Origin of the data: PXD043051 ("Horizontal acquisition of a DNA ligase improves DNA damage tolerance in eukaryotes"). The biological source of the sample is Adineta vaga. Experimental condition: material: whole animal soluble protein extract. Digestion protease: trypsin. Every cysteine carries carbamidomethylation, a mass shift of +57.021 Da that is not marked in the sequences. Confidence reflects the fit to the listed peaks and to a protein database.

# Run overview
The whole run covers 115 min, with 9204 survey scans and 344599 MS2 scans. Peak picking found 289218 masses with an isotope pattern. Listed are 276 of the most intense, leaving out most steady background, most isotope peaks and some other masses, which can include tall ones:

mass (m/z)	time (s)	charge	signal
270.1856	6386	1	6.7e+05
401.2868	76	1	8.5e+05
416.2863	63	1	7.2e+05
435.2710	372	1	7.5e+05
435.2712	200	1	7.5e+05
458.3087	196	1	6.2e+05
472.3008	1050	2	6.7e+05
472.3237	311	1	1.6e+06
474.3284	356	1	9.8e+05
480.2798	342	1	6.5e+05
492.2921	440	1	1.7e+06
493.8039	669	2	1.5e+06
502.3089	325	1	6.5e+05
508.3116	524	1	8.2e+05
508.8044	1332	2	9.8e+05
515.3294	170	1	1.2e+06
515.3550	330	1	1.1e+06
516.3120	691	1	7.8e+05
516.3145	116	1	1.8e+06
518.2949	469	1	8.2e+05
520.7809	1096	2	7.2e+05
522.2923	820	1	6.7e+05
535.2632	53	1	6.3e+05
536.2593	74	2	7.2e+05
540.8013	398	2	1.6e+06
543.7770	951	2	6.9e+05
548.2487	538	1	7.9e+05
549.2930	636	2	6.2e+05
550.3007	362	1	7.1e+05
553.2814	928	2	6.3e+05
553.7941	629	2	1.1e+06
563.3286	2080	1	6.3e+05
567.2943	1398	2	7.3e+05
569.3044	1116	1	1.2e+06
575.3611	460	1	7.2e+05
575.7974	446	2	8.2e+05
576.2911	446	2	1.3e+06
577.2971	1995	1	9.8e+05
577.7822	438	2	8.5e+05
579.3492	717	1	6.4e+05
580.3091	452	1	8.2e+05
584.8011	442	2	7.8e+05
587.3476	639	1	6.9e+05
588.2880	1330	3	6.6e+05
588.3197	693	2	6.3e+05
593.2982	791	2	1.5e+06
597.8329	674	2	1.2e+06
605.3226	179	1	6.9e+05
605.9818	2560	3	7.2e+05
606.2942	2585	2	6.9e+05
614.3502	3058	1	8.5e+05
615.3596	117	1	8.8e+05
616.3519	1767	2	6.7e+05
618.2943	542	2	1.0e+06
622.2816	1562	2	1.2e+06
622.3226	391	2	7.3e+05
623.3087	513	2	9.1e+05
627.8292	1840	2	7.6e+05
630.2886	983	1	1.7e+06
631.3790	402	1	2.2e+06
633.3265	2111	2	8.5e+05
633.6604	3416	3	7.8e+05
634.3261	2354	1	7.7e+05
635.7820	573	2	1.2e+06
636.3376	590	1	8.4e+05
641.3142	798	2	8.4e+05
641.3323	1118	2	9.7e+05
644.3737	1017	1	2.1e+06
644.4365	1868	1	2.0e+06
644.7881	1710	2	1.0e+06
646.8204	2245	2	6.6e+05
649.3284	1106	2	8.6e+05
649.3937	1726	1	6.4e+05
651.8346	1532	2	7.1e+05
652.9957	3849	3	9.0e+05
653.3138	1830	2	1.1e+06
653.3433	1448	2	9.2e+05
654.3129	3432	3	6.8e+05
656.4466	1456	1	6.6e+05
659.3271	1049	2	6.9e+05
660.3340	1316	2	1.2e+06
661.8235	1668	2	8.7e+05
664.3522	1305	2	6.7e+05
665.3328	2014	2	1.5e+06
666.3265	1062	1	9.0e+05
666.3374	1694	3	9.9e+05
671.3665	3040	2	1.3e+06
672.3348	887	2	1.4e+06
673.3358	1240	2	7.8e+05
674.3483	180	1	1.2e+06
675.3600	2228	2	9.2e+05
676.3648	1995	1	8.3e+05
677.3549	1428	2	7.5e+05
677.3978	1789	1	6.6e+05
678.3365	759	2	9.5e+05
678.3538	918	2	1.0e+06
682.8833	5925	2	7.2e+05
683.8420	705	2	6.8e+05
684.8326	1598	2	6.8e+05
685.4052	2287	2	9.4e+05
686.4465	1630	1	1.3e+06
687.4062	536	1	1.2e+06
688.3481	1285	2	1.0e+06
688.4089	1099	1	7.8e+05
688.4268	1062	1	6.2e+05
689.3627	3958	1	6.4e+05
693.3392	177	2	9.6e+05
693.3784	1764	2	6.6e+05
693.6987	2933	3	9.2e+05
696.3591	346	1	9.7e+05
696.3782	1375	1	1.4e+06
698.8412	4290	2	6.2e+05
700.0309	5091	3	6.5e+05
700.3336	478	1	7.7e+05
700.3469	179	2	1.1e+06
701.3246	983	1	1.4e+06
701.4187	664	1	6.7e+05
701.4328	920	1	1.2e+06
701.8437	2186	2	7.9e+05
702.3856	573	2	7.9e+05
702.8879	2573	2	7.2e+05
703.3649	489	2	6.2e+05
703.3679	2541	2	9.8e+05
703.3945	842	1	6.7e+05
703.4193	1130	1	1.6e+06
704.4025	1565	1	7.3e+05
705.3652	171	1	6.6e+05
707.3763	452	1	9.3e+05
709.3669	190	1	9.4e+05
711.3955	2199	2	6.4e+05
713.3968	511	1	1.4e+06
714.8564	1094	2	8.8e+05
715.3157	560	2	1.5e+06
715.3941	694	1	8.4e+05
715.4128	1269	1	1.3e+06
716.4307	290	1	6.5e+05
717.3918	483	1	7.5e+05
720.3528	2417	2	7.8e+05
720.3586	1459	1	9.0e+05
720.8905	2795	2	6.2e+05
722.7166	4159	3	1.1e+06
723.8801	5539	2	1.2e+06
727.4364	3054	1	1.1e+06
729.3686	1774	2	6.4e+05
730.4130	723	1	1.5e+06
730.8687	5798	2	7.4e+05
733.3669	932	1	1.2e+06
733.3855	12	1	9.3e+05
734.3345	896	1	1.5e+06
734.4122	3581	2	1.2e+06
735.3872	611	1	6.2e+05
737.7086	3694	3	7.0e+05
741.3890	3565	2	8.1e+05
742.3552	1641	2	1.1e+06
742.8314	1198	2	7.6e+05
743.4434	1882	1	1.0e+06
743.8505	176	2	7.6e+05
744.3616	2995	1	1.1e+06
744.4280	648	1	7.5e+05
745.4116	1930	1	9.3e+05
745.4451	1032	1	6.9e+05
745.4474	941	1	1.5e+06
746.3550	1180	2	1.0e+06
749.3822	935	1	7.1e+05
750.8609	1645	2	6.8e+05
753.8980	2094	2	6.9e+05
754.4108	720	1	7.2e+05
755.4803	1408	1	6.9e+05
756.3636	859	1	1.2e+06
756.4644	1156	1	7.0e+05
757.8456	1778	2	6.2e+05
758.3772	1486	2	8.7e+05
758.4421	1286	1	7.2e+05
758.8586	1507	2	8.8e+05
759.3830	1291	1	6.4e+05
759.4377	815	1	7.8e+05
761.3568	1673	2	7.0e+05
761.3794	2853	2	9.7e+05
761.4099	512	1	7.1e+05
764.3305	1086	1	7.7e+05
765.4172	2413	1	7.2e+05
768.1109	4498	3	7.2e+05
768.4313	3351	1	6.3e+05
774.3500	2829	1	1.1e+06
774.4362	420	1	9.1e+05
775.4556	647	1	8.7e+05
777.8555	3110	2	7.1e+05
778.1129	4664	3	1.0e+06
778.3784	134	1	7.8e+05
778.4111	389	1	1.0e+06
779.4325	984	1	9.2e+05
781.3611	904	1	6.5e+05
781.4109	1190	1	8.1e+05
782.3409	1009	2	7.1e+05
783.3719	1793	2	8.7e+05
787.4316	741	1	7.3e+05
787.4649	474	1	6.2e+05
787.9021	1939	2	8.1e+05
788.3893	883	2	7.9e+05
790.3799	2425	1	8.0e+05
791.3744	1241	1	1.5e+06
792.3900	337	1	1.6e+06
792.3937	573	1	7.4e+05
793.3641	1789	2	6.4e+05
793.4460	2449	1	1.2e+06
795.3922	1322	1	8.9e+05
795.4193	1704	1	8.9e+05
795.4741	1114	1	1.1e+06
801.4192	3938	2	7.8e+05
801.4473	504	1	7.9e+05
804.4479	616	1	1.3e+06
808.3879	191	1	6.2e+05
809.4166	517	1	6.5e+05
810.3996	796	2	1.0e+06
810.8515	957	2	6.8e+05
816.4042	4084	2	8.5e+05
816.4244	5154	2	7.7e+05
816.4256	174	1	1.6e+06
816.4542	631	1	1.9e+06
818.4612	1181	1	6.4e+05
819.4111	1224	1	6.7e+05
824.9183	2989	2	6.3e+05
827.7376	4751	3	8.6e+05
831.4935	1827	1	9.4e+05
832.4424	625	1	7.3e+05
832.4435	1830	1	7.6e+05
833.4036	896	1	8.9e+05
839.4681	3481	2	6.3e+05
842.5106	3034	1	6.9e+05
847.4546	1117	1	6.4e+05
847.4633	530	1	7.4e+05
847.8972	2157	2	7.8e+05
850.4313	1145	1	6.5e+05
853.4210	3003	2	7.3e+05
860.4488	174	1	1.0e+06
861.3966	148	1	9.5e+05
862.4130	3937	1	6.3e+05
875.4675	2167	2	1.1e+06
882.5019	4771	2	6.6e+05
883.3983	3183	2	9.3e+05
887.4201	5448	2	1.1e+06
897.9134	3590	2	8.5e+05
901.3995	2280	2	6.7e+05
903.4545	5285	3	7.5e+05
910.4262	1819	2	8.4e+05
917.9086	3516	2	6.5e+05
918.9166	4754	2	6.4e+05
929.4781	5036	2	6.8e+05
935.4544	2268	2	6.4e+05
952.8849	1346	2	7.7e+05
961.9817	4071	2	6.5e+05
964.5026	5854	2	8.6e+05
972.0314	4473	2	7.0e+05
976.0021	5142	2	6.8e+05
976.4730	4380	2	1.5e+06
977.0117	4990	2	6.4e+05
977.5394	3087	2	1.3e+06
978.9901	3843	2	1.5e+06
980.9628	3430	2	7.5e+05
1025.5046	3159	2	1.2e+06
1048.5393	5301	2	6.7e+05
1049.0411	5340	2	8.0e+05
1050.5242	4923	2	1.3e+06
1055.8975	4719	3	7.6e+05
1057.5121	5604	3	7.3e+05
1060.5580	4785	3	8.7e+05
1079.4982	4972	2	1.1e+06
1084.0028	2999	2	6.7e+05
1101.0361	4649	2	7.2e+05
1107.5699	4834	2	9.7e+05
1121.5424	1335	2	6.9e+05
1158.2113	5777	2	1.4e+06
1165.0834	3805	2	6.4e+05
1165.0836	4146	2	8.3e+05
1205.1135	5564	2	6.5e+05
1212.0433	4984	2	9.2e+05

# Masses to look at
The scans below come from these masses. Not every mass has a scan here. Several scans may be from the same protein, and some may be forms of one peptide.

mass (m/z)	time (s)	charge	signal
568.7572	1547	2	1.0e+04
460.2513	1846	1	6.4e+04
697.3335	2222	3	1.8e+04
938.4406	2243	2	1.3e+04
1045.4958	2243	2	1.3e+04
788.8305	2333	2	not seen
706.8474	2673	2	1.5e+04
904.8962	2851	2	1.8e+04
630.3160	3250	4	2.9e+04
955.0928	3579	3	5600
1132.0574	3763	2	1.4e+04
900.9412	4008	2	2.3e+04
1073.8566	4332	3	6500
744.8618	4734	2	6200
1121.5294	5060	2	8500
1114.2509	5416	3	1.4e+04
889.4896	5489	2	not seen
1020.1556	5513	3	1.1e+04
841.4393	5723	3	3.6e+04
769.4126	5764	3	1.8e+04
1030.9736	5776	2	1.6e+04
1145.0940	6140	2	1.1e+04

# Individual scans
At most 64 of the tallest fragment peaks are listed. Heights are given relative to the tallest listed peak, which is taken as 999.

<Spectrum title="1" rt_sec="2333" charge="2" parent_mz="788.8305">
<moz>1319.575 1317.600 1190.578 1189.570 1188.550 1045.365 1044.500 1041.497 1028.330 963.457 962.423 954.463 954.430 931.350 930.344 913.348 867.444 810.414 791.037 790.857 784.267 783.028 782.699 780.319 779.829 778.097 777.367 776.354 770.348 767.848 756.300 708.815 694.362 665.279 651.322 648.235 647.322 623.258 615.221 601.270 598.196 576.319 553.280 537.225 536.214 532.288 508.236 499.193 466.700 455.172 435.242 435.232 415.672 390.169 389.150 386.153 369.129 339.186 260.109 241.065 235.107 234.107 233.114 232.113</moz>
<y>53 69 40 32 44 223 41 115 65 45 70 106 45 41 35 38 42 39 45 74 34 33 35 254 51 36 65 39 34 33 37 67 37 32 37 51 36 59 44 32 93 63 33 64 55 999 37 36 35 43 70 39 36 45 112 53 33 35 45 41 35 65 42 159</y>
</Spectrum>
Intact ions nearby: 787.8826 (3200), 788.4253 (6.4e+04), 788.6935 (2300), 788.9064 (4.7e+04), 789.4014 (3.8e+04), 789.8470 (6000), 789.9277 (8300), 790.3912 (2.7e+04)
Best candidate: CPQNDWEDPPYR [confident]
Source protein: Maltase (D4NWE4, Adineta vaga)
Marked peaks:
ion	m/z
b3-NH3	369.13
b3	386.15
y3	435.23
y4	532.29
b5-NH3	598.20
b5	615.22
y5	647.32
y11 2+	708.82
y6	776.35
p-H2O 2+	779.83
p-NH3 2+	780.32
b6-NH3	784.27
b7	930.34
b7 isotope	931.35
y7	962.42
b8-NH3	1028.33
b8	1045.37
y10	1319.58

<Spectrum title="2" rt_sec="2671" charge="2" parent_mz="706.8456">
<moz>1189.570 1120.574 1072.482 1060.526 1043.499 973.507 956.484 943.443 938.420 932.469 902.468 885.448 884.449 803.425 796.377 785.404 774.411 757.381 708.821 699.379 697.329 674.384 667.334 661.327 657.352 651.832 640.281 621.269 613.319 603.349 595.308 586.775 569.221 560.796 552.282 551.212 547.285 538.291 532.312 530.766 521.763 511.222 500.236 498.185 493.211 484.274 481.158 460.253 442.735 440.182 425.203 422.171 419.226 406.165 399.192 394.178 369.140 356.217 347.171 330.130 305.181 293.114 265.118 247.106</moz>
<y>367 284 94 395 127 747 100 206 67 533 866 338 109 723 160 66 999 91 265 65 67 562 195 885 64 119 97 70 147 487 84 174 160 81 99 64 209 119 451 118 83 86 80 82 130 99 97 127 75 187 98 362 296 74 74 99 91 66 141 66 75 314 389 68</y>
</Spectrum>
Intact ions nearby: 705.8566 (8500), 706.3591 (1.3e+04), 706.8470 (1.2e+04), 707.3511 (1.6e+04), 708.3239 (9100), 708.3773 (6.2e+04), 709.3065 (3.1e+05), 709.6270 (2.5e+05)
Best candidate: EYFAQLNSEGVR [confident]
Source protein: Maltase (D4NWE4, Adineta vaga)
Marked peaks:
ion	m/z
a2	265.12
b2	293.11
FAQ internal	347.17
b3-H2O	422.17
b3	440.18
y8-H2O 2+	442.74
y4	460.25
b4-H2O	493.21
b4	511.22
y5	547.29
y10-NH3 2+	552.28
y10 2+	560.80
b5-H2O	621.27
y6	661.33
y7-NH3	757.38
y7	774.41
y8-NH3	885.45
y8	902.47
y9-NH3	956.48
y9	973.51
y10	1120.57

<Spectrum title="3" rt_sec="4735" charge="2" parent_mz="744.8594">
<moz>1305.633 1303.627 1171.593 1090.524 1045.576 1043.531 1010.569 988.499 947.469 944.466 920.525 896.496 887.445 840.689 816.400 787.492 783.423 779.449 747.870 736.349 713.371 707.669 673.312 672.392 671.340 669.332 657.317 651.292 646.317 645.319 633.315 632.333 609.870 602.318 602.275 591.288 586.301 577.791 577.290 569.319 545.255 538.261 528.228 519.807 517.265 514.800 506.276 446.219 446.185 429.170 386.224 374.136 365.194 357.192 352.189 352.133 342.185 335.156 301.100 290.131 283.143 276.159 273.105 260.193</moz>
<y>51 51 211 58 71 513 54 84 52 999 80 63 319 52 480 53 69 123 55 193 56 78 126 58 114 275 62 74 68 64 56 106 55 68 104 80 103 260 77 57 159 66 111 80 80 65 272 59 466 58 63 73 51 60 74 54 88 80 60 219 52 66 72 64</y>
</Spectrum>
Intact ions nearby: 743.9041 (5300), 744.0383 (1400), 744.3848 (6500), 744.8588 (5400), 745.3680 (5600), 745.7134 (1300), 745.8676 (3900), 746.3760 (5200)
Best candidate: WMQVGAFYPFSR [confident]
Source protein: Maltase (D4NWE4, Adineta vaga)
Marked peaks:
ion	m/z
a2	290.13
b3	446.19
y4	506.28
b4-NH3	528.23
b4	545.26
y10-H2O 2+	577.29
y10-NH3 2+	577.79
y10 2+	586.30
b5	602.28
a6	645.32
y5	669.33
b6	673.31
p-NH3 2+	736.35
y6	816.40
y7	887.45
y8	944.47
y9	1043.53
y10	1171.59

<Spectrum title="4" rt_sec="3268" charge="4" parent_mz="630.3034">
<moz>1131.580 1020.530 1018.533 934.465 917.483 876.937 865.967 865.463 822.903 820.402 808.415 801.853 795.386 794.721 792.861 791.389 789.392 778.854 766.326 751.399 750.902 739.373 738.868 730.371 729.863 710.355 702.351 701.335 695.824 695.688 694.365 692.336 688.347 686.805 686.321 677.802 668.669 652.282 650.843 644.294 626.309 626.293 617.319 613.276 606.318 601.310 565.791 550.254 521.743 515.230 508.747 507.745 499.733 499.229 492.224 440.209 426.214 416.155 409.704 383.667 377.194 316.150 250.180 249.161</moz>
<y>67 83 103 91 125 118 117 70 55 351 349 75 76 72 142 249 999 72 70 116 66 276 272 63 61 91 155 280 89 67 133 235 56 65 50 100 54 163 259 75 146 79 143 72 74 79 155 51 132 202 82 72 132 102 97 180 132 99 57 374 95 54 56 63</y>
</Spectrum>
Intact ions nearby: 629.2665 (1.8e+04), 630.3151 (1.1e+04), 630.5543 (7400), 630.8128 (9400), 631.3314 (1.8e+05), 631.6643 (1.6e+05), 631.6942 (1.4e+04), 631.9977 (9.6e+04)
Best candidate: HYDVHNLYGWSQTKPSLDAMR [confident]
Source protein: Maltase (D4NWE4, Adineta vaga)
Marked peaks:
ion	m/z
SLD internal	316.15
y3	377.19
b6 2+	383.67
b3	416.16
b7 2+	440.21
y4	492.22
b4	515.23
b8 2+	521.74
b9 2+	550.25
y11 2+	617.32
b5	652.28
y17 3+	668.67
b11-H2O 2+	677.80
b11 2+	686.81
y6	692.34
y12 2+	710.36
y13-H2O 2+	729.86
y13-H2O 2+ isotope	730.37
y13 2+	738.87
y13 2+ isotope	739.37
b6	766.33
y7	789.39
b13-NH3 2+	792.86
y14 2+	820.40
y15 2+	876.94
y8	917.48
y9	1018.53

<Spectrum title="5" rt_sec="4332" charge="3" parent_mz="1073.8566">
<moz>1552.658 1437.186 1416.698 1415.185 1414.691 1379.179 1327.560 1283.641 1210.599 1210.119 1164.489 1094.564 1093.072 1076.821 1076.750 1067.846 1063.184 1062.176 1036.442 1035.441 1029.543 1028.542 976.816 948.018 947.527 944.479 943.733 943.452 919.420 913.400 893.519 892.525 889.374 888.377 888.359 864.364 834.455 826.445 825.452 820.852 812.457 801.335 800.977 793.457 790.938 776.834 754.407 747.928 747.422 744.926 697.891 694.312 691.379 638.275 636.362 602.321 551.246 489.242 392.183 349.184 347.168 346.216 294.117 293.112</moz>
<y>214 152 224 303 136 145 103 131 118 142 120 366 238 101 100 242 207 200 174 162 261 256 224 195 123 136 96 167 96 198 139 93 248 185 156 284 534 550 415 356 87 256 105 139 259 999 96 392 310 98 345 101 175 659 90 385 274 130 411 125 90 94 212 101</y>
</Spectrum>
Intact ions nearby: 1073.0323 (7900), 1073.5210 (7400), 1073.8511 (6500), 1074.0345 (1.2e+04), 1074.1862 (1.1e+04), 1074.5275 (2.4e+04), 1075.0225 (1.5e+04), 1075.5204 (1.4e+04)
Best candidate: YEVPLPLKPASAQVSSPQYEFSYSSDSSR [confident]
Source protein: Maltase (D4NWE4, Adineta vaga)
Marked peaks:
ion	m/z
b2	293.11
y3	349.18
b3	392.18
b4	489.24
y5	551.25
b5	602.32
y6	638.28
b13 2+	697.89
b14 2+	747.42
b14 2+ isotope	747.93
y13 2+	776.83
b15 2+	790.94
y7	801.34
b7	812.46
b16-H2O 2+	825.45
b16 2+	834.46
y8	888.38
y16 2+	913.40
b19 2+	1028.54
y9	1035.44
y9 isotope	1036.44
p-H2O 3+	1067.85
b20 2+	1093.07
y10	1164.49
b22 2+	1210.12
y11	1327.56
y26 2+	1414.69
y26 2+ isotope	1415.19
y13	1552.66

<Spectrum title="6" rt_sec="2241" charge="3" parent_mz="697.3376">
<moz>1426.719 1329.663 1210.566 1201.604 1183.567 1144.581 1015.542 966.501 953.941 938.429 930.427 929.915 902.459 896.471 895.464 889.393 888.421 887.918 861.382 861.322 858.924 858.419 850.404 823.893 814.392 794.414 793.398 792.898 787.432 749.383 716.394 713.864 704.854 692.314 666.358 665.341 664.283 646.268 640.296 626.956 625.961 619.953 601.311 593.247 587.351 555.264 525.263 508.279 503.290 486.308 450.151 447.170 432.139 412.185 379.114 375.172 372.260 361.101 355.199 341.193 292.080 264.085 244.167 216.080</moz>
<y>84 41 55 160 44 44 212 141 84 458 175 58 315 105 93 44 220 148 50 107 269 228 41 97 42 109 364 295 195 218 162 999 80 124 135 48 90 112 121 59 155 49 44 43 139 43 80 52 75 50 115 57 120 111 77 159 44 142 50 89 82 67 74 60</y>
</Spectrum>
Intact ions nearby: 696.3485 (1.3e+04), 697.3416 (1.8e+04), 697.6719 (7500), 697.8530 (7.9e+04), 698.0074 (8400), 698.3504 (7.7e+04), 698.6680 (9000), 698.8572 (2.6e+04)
Best candidate: TLCMSAPQGEIDAETNKPK [confident]
Source protein: Maltase (D4NWE4, Adineta vaga)
Marked peaks:
ion	m/z
y2	244.17
CM-CO internal	264.09
CM internal	292.08
CMS-H2O internal	361.10
y3	372.26
b3	375.17
CMS internal	379.11
PQGE internal	412.19
CMSA internal	450.15
y4	486.31
y9 2+	508.28
y5	587.35
b5	593.25
y11 2+	601.31
y17 3+	625.96
PQGEID internal	640.30
b6-H2O	646.27
b6	664.28
y12 2+	665.34
y13-H2O 2+	704.85
y13 2+	713.86
y6	716.39
y14 2+	749.38
y7	787.43
y15 2+	792.90
y15 2+ isotope	793.40
y16 2+	858.42
y16 2+ isotope	858.92
b8	889.39
y8	902.46
y17-NH3 2+	929.92
y17 2+	938.43
y9	1015.54
y10	1144.58
y11	1201.60
y12	1329.66
y13	1426.72
Probable co-eluting peptide: ALDEATQYSLQR/2 at m/z 697.85, with y5 666.36, y6 794.41, y7 895.46, y8 966.50, y10 1210.57

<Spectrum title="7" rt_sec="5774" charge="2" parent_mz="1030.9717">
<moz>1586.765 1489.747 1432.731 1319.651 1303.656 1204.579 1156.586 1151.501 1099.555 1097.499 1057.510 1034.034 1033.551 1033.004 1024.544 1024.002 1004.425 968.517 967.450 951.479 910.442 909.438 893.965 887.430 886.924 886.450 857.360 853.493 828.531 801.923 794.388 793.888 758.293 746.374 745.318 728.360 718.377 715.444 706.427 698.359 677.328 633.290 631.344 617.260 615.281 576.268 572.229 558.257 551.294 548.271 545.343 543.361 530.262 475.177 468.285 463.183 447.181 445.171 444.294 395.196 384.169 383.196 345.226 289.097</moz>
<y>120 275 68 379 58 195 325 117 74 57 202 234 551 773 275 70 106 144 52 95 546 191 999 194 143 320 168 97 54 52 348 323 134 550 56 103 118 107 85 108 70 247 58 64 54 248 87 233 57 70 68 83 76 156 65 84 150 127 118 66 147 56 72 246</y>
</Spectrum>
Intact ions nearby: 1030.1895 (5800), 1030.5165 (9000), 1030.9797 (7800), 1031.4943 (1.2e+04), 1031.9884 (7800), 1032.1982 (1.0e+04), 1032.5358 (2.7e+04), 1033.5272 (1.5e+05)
Best candidate: GACWPGEVFFPDFFTQR [confident]
Source protein: Maltase (D4NWE4, Adineta vaga)
Marked peaks:
ion	m/z
b3	289.10
a4	447.18
b4	475.18
PGEVF internal	530.26
y4	551.29
b5	572.23
PGEVFF internal	677.33
y5	698.36
b7	758.29
y13 2+	793.89
y13 2+ isotope	794.39
b8	857.36
y14 2+	886.92
y14 2+ isotope	887.43
y7	910.44
b9	1004.43
y8	1057.51
b10	1151.50
y9	1204.58
y10	1303.66
y13	1586.77

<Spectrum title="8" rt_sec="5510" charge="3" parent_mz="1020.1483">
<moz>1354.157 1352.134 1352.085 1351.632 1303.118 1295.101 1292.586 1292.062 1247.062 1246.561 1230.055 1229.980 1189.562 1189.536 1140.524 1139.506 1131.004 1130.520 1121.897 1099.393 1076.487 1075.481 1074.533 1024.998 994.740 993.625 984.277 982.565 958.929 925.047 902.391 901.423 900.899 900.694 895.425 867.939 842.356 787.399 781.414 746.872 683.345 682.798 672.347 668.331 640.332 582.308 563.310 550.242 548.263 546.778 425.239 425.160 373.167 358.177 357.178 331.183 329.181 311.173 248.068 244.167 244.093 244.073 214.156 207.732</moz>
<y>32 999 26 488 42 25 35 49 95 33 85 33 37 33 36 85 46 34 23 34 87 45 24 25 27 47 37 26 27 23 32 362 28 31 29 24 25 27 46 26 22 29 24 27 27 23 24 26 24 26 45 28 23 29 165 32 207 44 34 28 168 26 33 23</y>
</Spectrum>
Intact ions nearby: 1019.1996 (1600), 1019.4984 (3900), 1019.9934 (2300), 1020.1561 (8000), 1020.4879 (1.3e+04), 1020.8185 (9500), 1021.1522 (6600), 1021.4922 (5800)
Best candidate: DAGIPLDVQYADIDYMDAEKDFTIDPK [fairly confident]
Source protein: Maltase (D4NWE4, Adineta vaga)
Marked peaks:
ion	m/z
b3	244.09
y2	244.17
a4	329.18
b4	357.18
PLDV internal	425.24
y9 2+	546.78
y10 2+	582.31
b8	781.41
y9-H2O	1074.53
y18 2+	1075.48
y19-H2O 2+	1130.52
y19-NH3 2+	1131.00
y19 2+	1139.51
y21 2+	1246.56
y21 2+ isotope	1247.06
y22 2+	1303.12
y23 2+	1351.63
y23 2+ isotope	1352.13

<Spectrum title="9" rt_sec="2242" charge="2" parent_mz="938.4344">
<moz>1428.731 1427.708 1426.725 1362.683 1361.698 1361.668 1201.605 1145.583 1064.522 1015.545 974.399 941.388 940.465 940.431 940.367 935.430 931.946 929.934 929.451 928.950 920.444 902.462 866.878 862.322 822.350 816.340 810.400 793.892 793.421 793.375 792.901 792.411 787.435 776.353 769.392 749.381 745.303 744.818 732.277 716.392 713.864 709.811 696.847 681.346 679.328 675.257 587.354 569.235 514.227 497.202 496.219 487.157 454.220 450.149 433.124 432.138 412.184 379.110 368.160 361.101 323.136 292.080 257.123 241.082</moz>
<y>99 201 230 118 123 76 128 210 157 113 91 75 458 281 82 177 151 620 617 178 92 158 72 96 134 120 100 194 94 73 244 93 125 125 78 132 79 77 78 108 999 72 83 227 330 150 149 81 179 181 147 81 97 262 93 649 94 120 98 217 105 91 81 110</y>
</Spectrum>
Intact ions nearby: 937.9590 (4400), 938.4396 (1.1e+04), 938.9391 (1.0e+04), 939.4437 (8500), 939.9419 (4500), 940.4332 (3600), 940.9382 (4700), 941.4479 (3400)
Relative to scan 6, this peptide measures about 214.14 Da lighter. Shared peaks include scan 6's y7, y8, y9, y11, y13, y13 2+, y14 2+ and y15 2+. Moved by the same mass: that scan's b5 to 379.11 (b3 here), b6 to 450.15 (b4 here), b8 to 675.26 (b6 here).
Best candidate: CMSAPQGEIDAETNKPK [confident]
Source protein: Maltase (D4NWE4, Adineta vaga)
Marked peaks:
ion	m/z
b2	292.08
b3-H2O	361.10
b3	379.11
PQGE internal	412.18
b4-H2O	432.14
b4	450.15
y5	587.35
b6	675.26
y13 2+	713.86
y6	716.39
b7	732.28
y14 2+	749.38
y7	787.44
y15 2+	792.90
y8	902.46
p-NH3 2+	929.93
b9	974.40
y9	1015.55
y11	1201.61
y13	1426.73

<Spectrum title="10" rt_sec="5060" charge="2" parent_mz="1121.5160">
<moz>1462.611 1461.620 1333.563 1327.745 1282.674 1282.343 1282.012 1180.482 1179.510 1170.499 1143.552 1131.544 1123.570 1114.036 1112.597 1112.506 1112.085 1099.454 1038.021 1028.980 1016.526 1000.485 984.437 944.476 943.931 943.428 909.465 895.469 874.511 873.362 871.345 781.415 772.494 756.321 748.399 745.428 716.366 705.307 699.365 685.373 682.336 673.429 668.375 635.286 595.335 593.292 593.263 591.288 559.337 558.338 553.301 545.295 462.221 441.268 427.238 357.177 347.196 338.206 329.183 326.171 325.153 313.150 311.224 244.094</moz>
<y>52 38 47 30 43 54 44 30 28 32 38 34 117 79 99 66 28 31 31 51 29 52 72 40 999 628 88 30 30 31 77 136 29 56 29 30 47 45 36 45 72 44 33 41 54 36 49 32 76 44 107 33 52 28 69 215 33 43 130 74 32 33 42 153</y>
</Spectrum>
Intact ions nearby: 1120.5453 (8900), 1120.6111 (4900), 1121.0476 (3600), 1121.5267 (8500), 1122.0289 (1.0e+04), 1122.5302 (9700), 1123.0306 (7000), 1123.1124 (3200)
Relative to scan 8, the neutral mass is about 816.41 Da lighter. Shared peaks include scan 8's b3, b4 and b8. Moved by the same mass, divided by the ion's charge: scan 8's y23 2+ to 943.43 (y16 2+ here).
Best candidate: DAGIPLDVQYADIDYMDAEK [confident]
Source protein: Maltase (D4NWE4, Adineta vaga)
Marked peaks:
ion	m/z
b3	244.09
PLD internal	326.17
y3-H2O	329.18
y3	347.20
b4	357.18
y4	462.22
PLDVQ internal	553.30
y5	593.26
b7	682.34
PLDVQY internal	716.37
y6	756.32
b8	781.42
y7	871.35
b9	909.47
y16 2+	943.43
y16 2+ isotope	943.93
y8	984.44
y9	1099.45
p-H2O 2+	1112.51
b11	1143.55
y10	1170.50
y11	1333.56
y12	1461.62
y12 isotope	1462.61

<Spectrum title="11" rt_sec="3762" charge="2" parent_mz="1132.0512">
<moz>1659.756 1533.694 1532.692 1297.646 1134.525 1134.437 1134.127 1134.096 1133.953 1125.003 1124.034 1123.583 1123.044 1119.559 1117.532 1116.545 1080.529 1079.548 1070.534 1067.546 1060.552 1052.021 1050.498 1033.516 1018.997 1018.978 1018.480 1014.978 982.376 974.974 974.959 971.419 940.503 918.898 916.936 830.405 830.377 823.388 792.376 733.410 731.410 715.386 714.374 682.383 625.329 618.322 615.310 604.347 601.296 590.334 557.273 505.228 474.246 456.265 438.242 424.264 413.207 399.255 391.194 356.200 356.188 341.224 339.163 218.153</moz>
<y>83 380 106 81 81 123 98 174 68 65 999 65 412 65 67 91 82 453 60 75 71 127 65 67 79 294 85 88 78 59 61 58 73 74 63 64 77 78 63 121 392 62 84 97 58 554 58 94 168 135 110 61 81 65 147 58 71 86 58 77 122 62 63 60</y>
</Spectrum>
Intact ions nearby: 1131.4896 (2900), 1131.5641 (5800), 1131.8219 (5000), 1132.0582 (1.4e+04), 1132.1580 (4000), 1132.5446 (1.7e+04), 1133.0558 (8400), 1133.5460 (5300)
Best candidate: QVQVYIPSSHWYSYYSGAK [fairly confident]
Source protein: a variant or close relative of Maltase (D4NWE4, Adineta vaga)
Marked peaks:
ion	m/z
y2	218.15
b3-NH3	339.16
b3	356.19
b4-NH3	438.24
a5	590.33
b5-NH3	601.30
b5	618.32
b6-NH3	714.37
b6	731.41
y14 2+	823.39
b17-NH3 2+	1014.98
y17 2+	1018.48
b18-NH3 2+	1050.50
p-H2O 2+	1123.04
y13	1532.69

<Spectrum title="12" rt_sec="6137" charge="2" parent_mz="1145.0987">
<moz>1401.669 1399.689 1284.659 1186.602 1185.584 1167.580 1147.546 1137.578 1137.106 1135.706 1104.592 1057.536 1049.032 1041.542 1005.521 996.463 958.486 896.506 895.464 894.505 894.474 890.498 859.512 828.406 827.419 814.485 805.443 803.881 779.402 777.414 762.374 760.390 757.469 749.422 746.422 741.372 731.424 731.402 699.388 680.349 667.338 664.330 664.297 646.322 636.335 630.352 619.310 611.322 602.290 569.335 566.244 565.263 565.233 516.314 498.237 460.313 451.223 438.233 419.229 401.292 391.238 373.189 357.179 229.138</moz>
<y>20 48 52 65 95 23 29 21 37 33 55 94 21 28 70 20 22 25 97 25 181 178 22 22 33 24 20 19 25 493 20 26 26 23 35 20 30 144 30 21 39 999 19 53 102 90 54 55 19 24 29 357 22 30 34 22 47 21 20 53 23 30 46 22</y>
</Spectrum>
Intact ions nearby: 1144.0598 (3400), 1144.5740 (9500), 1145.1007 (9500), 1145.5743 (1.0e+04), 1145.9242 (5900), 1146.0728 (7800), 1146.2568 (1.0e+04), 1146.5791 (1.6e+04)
Best candidate: [Gln->pyro-Glu]-QPIENVLLDVQYYTNDIIR [confident]
Source protein: Maltase (D4NWE4, Adineta vaga)
Marked peaks:
ion	m/z
IEN internal	357.18
y3	401.29
b4	451.22
y4	516.31
b5	565.26
y5	630.35
a6	636.34
b6-H2O	646.32
b6	664.33
y6	731.40
a7	749.42
b7-NH3	760.39
b7	777.41
b8	890.50
y7	894.47
b9	1005.52
y8	1057.54
b10	1104.59
y9-H2O	1167.58
y9	1185.58
y10	1284.66
y11	1399.69

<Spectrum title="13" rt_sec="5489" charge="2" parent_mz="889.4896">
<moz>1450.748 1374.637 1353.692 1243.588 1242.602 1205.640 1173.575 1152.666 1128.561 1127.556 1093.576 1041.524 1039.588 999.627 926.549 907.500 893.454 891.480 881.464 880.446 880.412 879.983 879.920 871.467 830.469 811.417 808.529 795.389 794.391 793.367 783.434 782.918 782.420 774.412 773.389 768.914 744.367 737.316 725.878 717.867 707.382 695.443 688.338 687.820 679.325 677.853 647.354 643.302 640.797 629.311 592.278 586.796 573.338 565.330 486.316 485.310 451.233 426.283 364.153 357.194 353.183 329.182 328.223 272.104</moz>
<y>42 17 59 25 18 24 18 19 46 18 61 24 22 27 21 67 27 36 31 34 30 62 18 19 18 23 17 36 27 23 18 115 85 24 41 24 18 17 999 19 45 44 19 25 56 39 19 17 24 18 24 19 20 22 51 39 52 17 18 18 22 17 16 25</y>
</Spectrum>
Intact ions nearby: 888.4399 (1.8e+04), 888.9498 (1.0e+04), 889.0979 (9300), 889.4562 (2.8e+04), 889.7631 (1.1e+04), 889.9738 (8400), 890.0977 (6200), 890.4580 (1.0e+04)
Best candidate: TILPPYWSLGFQLSR [fairly confident]
Source protein: Maltase (D4NWE4, Adineta vaga)
Marked peaks:
ion	m/z
b3	328.22
QLS internal	329.18
y6	707.38
y12 2+	725.88
PPYWSL internal	744.37
y13 2+	782.42
y13 2+ isotope	782.92
b7	871.47
y8	907.50
y9	1093.58
y11	1353.69
y12	1450.75

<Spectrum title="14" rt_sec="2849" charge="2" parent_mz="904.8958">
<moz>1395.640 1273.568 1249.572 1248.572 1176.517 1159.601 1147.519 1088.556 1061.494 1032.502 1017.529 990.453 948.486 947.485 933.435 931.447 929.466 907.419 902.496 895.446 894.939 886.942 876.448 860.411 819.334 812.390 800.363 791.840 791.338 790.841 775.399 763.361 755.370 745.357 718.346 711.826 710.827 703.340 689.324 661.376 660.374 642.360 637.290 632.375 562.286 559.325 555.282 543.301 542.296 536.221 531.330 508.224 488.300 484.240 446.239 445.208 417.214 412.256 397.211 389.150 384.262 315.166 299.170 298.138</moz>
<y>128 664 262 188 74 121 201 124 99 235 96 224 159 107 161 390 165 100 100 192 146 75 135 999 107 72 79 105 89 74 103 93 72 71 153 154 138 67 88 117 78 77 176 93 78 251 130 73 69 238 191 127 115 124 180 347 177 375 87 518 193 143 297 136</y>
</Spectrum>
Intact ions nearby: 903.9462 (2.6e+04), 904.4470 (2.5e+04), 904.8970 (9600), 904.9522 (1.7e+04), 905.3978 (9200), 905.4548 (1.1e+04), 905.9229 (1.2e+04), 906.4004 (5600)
Best candidate: IDCFPDAGSQYASYSK [confident]
Source protein: Maltase (D4NWE4, Adineta vaga)
Marked peaks:
ion	m/z
b3	389.15
y3	397.21
y4	484.24
a4	508.22
b4	536.22
y5	555.28
y12 2+	637.29
y13 2+	710.83
y6	718.35
y14 2+	790.84
a7	791.34
b7	819.33
y8	933.44
y9	990.45
y10	1061.49
y11	1176.52
y12	1273.57
Probable co-eluting peptide: SQVFSTAADGQTQVEIK/2 at m/z 904.96, with b3 315.17, y8 902.50, b9 907.42, y9 1017.53, y10 1088.56, y11 1159.60

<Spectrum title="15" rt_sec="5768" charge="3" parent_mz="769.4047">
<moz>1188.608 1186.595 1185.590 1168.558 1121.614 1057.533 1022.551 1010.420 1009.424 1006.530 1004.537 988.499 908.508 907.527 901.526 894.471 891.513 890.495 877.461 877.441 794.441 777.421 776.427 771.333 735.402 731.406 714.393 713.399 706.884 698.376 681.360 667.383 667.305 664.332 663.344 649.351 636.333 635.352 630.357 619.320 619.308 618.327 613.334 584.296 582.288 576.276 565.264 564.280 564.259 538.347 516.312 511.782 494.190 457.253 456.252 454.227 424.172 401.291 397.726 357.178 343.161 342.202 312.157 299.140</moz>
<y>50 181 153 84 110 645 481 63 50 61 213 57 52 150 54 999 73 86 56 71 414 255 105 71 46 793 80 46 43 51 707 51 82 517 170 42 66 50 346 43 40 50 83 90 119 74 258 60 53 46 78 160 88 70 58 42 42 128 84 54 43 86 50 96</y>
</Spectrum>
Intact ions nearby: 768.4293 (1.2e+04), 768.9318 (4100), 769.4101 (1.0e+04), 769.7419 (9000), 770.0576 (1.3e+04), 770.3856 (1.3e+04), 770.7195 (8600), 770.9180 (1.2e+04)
Relative to scan 12, the neutral mass is about 17.01 Da heavier. Recurring here: that scan's y3, y4, y5, y6, y7, y8 and y9. Shifted by that mass: scan 12's b7 to 794.44, b8 to 907.53, b9 to 1022.55, b10 to 1121.61.
Best candidate: QPIENVLLDVQYYTNDIIR [confident]
Source protein: Maltase (D4NWE4, Adineta vaga)
Marked peaks:
ion	m/z
LLD internal	342.20
ENV internal	343.16
IEN internal	357.18
y3	401.29
PIEN internal	454.23
YTND internal	494.19
y4	516.31
b5-H2O	564.28
b5-NH3	565.26
b5	582.29
y9-H2O 2+	584.30
y5-NH3	613.33
y5	630.36
b6-H2O	663.34
b6-NH3	664.33
b6	681.36
y6-H2O	713.40
y6	731.41
b7-H2O	776.43
b7-NH3	777.42
b7	794.44
y7-NH3	877.44
b8-NH3	890.50
y7	894.47
b8	907.53
b9-H2O	1004.54
b9	1022.55
y8	1057.53
b10	1121.61
y9-NH3	1168.56
y9	1185.59
y9 isotope	1186.60

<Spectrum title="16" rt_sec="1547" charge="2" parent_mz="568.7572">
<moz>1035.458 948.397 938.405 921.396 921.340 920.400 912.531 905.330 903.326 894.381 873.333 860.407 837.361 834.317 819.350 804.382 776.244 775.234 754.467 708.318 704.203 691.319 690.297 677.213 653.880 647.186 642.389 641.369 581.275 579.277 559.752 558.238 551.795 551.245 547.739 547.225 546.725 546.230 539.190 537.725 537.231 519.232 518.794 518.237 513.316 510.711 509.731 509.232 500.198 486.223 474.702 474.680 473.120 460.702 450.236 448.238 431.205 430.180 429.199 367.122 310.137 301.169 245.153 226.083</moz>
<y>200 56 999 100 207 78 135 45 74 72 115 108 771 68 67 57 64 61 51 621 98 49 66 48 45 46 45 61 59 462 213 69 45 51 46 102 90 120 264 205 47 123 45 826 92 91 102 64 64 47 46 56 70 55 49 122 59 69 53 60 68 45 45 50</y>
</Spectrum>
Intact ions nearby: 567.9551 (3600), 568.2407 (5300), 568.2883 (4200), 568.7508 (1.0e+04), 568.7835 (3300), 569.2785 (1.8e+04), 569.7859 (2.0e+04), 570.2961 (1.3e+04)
Best candidate: TPTEEMCIR [confident]
Source protein: Maltase (D4NWE4, Adineta vaga)
Marked peaks:
ion	m/z
b4	429.20
y3-NH3	431.21
y3	448.24
y7-H2O 2+	460.70
y8-H2O 2+	509.23
y8 2+	518.24
b5	558.24
p-H2O 2+	559.75
y4	579.28
y5-H2O	690.30
y5	708.32
y6-H2O	819.35
y6	837.36
y7-H2O	920.40
y7-NH3	921.40
y7	938.41
y8	1035.46

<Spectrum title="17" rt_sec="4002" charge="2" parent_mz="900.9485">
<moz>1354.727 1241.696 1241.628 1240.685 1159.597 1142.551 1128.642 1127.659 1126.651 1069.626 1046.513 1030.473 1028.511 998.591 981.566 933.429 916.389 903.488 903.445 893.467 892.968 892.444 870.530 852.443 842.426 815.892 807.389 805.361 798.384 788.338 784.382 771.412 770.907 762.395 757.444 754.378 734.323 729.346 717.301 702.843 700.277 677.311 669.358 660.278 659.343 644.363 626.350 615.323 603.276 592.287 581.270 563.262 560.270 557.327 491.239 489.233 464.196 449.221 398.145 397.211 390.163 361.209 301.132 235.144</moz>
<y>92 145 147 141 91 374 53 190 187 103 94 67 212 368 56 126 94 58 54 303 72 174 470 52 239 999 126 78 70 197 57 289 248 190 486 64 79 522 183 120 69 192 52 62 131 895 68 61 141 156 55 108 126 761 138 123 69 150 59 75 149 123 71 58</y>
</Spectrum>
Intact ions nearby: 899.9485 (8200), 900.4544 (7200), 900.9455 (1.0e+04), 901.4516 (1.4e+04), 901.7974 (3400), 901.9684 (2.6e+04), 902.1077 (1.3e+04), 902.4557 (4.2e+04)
Best candidate: GLPEYVNWLHTQGMR [confident]
Source protein: a variant or close relative of Maltase (D4NWE4, Adineta vaga)
Marked peaks:
ion	m/z
PEY internal	390.16
b4	397.21
PEYV internal	489.23
y4	491.24
b5	560.27
y9-NH3 2+	563.26
y5	592.29
PEYVN internal	603.28
b6	659.34
y11 2+	702.84
y6	729.35
y13-NH3 2+	807.39
y13 2+	815.89
y7	842.43
p-NH3 2+	892.44
y8	1028.51
y9	1142.55
y10	1241.63

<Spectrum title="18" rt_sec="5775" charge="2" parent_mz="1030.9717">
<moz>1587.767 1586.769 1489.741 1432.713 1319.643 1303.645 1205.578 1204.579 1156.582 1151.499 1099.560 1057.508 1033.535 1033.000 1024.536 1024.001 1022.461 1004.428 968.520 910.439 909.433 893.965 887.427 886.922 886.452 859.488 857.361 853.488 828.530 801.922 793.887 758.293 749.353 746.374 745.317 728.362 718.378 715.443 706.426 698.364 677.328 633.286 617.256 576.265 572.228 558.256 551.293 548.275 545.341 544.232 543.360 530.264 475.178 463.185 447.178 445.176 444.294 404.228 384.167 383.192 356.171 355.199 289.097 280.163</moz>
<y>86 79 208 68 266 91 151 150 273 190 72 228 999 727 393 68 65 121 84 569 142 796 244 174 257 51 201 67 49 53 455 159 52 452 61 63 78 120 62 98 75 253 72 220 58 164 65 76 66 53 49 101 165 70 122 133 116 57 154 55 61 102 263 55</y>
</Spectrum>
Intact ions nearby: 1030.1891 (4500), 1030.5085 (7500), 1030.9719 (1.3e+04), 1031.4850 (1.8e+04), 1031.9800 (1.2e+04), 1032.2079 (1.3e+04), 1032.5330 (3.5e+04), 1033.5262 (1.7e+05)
The same precursor as scan 7 and at about the same time. Recurring here: that scan's y5, y7, y8, y9, y10, y13, y13 2+ and y14 2+.
Best candidate: GACWPGEVFFPDFFTQR [confident]
Source protein: Maltase (D4NWE4, Adineta vaga)
Marked peaks:
ion	m/z
b3	289.10
PGEV internal	383.19
y3	404.23
a4	447.18
b4	475.18
PGEVF internal	530.26
a5	544.23
y4	551.29
b5	572.23
PGEVFF internal	677.33
y5	698.36
b7	758.29
y13 2+	793.89
b8	857.36
y14 2+	886.92
y14 2+ isotope	887.43
y7	910.44
b9	1004.43
p-NH3 2+	1022.46
y8	1057.51
b10	1151.50
y9	1204.58
y9 isotope	1205.58
y10	1303.65
y13	1586.77
y13 isotope	1587.77

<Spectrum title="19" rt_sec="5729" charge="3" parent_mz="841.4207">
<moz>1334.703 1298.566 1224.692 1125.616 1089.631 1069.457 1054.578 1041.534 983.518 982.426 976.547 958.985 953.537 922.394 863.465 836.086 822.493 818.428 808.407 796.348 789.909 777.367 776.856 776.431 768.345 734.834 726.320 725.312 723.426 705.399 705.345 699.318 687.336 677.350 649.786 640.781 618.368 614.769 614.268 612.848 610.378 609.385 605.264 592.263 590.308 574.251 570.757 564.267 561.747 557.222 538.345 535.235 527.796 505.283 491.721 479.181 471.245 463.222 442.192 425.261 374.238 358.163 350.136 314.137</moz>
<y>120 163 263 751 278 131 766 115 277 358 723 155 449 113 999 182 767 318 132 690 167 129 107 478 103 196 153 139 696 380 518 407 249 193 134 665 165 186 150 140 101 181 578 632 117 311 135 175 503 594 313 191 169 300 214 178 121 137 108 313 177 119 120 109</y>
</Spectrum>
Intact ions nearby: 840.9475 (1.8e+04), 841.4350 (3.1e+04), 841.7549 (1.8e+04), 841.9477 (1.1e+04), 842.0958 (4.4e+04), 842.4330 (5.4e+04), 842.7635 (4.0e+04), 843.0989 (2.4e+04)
Best candidate: TPDQDPAAWSASAVATMVNALHIR [tentative]; PTDQDPAAWSASAVATMVNALHIR [tentative]
Two adjacent residues could be the other way round.
Source protein: Maltase (D4NWE4, Adineta vaga), if the peptide is right
Marked peaks for the leading candidate:
ion	m/z
b3	314.14
y3	425.26
b4	442.19
y9 2+	527.80
y4	538.35
b5	557.22
y5	609.39
y11 2+	612.85
y6	723.43
b7	725.31
b8	796.35
y7	822.49
y8	953.54
b9	982.43
y19 2+	983.52
y9	1054.58
b10	1069.46
y10	1125.62
y11	1224.69
b13	1298.57

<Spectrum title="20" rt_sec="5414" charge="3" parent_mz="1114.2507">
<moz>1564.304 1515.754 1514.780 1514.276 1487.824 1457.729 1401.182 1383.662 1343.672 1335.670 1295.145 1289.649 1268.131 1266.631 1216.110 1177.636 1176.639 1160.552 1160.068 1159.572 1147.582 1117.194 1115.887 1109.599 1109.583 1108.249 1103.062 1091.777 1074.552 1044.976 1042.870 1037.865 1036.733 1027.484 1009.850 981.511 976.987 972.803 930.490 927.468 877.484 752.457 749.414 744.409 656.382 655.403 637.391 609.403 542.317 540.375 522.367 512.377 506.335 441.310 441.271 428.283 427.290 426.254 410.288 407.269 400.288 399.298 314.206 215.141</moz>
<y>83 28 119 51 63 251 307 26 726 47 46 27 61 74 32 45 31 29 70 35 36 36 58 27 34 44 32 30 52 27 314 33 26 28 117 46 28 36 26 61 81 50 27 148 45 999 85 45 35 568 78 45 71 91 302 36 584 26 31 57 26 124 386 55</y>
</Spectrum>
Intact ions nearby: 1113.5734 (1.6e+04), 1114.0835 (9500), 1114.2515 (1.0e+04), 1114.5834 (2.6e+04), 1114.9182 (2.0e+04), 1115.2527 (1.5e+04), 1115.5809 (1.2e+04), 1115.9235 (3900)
Best candidate: TIVILDPGTIDDQTHYAPTIEGIQQDVFIK [confident]
Source protein: Maltase (D4NWE4, Adineta vaga)
Marked peaks:
ion	m/z
b2	215.14
b3	314.21
a4	399.30
y3	407.27
b4	427.29
VILD internal	441.27
y4	506.34
a5	512.38
b5-H2O	522.37
b5	540.38
b6-H2O	637.39
b6	655.40
y13 2+	744.41
y6	749.41
b7	752.46
y7	877.48
b17 2+	927.47
y27 3+	1009.85
y28 3+	1042.87
b20-NH3 2+	1074.55
p-H2O 3+	1108.25
b21 2+	1147.58
y20 2+	1159.57
y20 2+ isotope	1160.07
y10	1176.64
y10 isotope	1177.64
y21 2+	1216.11
y22 2+	1266.63
y23 2+	1295.15
y24 2+	1343.67
y25 2+	1401.18
y26 2+	1457.73
y13	1487.82
y27 2+	1514.28
y27 2+ isotope	1514.78

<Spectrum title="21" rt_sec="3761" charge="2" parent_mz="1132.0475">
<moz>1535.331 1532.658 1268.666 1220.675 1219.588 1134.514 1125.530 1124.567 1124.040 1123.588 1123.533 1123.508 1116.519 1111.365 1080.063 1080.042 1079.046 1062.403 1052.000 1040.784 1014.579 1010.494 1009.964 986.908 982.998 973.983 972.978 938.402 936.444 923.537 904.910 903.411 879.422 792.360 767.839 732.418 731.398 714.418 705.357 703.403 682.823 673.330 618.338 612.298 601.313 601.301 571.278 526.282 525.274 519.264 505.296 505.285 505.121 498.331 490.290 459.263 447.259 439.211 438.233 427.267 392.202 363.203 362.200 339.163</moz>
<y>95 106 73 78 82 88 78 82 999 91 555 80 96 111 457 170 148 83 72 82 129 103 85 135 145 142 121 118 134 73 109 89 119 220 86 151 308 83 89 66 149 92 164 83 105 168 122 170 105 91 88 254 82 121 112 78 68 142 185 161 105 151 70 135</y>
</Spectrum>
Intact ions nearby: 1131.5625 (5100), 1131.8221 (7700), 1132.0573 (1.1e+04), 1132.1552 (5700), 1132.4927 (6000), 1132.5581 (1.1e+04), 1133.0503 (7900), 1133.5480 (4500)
Best candidate: QVQVYIPSSHWYSYYSGAK [tentative]
Source protein: a variant or close relative of Maltase (D4NWE4, Adineta vaga), if the peptide is right
Marked peaks:
ion	m/z
b3-NH3	339.16
y4	362.20
b4-NH3	438.23
y5	525.27
b5-NH3	601.30
a6	703.40
b6	731.40
y15 2+	904.91
y8	938.40
y17-NH3 2+	1009.96
p-NH3 2+	1123.53
p-NH3 2+ isotope	1124.04
y13	1532.66

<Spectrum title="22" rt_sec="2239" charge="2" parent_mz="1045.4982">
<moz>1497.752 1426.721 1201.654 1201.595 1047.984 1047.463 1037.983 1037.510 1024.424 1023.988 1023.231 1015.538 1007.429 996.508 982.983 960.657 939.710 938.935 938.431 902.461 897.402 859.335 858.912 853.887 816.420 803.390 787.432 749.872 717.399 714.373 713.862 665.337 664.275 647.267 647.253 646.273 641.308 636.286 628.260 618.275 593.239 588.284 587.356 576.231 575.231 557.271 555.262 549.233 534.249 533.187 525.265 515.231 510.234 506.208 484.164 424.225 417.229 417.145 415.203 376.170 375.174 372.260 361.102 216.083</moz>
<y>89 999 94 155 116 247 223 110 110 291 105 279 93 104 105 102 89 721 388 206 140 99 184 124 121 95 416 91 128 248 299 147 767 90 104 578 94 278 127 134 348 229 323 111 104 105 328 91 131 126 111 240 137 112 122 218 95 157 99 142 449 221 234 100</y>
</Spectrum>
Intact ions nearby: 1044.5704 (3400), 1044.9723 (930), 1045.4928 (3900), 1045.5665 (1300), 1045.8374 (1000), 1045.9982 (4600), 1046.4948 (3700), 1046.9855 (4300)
The same neutral mass as scan 6, in a different charge state and at about the same time. Shared peaks include that scan's y7, y8, y9, y11, y12 2+, y13, y13 2+ and y17 2+.
Best candidate: TLCMSAPQGEIDAETNKPK [confident]
Source protein: Maltase (D4NWE4, Adineta vaga)
Marked peaks:
ion	m/z
y3	372.26
b3	375.17
b4	506.21
PQGEI internal	525.27
b5-H2O	575.23
y5	587.36
b5	593.24
a6	636.29
b6-H2O	646.27
b6	664.28
y12 2+	665.34
y13 2+	713.86
y7	787.43
y8	902.46
y17 2+	938.43
y17 2+ isotope	938.94
y9	1015.54
y11	1201.60
y13	1426.72
y14	1497.75

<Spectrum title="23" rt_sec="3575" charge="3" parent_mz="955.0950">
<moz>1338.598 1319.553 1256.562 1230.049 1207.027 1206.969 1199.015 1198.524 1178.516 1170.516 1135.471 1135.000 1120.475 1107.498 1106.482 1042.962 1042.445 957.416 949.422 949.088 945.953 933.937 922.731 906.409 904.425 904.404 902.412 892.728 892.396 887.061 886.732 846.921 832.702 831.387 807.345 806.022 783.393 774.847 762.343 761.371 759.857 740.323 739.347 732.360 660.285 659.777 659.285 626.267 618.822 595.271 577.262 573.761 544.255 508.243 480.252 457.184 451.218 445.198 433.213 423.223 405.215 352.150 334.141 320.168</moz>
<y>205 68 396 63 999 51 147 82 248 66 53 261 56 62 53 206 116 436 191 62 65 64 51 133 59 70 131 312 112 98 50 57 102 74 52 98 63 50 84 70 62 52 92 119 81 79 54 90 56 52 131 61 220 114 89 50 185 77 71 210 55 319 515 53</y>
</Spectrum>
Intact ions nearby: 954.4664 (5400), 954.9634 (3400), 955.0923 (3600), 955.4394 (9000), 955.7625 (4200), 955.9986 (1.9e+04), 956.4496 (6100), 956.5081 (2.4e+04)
Best candidate: STYVGSGQWSGHWLGDNEATWHEMK [fairly confident]
Source protein: Maltase (D4NWE4, Adineta vaga)
Marked peaks:
ion	m/z
b3-H2O	334.14
b3	352.15
a4	423.22
b4-H2O	433.21
b4	451.22
b5	508.24
y4	544.26
b6-H2O	577.26
b6	595.27
y11 2+	659.29
b8-H2O	762.34
y6	831.39
y23 3+	892.40
y23 3+ isotope	892.73
y7	902.41
p-H2O 3+	949.09
y16 2+	949.42
y17 2+	1042.45
y18 2+	1106.48
y19 2+	1135.00
y20 2+	1178.52
y21-NH3 2+	1198.52
y21 2+	1207.03
y22 2+	1256.56

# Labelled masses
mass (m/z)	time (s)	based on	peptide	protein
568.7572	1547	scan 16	TPTEEMCIR	Maltase (D4NWE4)
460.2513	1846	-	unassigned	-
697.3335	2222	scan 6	TLCMSAPQGEIDAETNKPK	Maltase (D4NWE4)
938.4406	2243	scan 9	CMSAPQGEIDAETNKPK	Maltase (D4NWE4)
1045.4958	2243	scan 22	TLCMSAPQGEIDAETNKPK	Maltase (D4NWE4)
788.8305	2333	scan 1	CPQNDWEDPPYR	Maltase (D4NWE4)
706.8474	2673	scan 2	EYFAQLNSEGVR	Maltase (D4NWE4)
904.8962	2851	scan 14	IDCFPDAGSQYASYSK	Maltase (D4NWE4)
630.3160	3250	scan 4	HYDVHNLYGWSQTKPSLDAMR	Maltase (D4NWE4)
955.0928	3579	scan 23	STYVGSGQWSGHWLGDNEATWHEMK	Maltase (D4NWE4)
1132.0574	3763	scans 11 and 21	QVQVYIPSSHWYSYYSGAK	a variant or close relative of Maltase (D4NWE4)
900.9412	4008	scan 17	GLPEYVNWLHTQGMR	a variant or close relative of Maltase (D4NWE4)
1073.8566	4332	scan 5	YEVPLPLKPASAQVSSPQYEFSYSSDSSR	Maltase (D4NWE4)
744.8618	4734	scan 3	WMQVGAFYPFSR	Maltase (D4NWE4)
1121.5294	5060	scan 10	DAGIPLDVQYADIDYMDAEK	Maltase (D4NWE4)
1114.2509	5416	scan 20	TIVILDPGTIDDQTHYAPTIEGIQQDVFIK	Maltase (D4NWE4)
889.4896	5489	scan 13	TILPPYWSLGFQLSR	Maltase (D4NWE4)
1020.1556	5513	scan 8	DAGIPLDVQYADIDYMDAEKDFTIDPK	Maltase (D4NWE4)
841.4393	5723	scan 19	TPDQDPAAWSASAVATMVNALHIR (uncertain)	Maltase (D4NWE4), if the peptide is right
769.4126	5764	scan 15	QPIENVLLDVQYYTNDIIR	Maltase (D4NWE4)
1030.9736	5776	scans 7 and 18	GACWPGEVFFPDFFTQR	Maltase (D4NWE4)
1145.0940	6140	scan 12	[Gln->pyro-Glu]-QPIENVLLDVQYYTNDIIR	Maltase (D4NWE4)

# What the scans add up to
- Scans 1, 2, 3, 4, 5, 6, 7, 8, 9, 10, 11, 12, 13, 14, 15, 16, 17, 18, 20, 22 and 23: 18 peptides of Maltase (D4NWE4, Adineta vaga) or of its close relatives. Scans 19 and 21 may belong here too.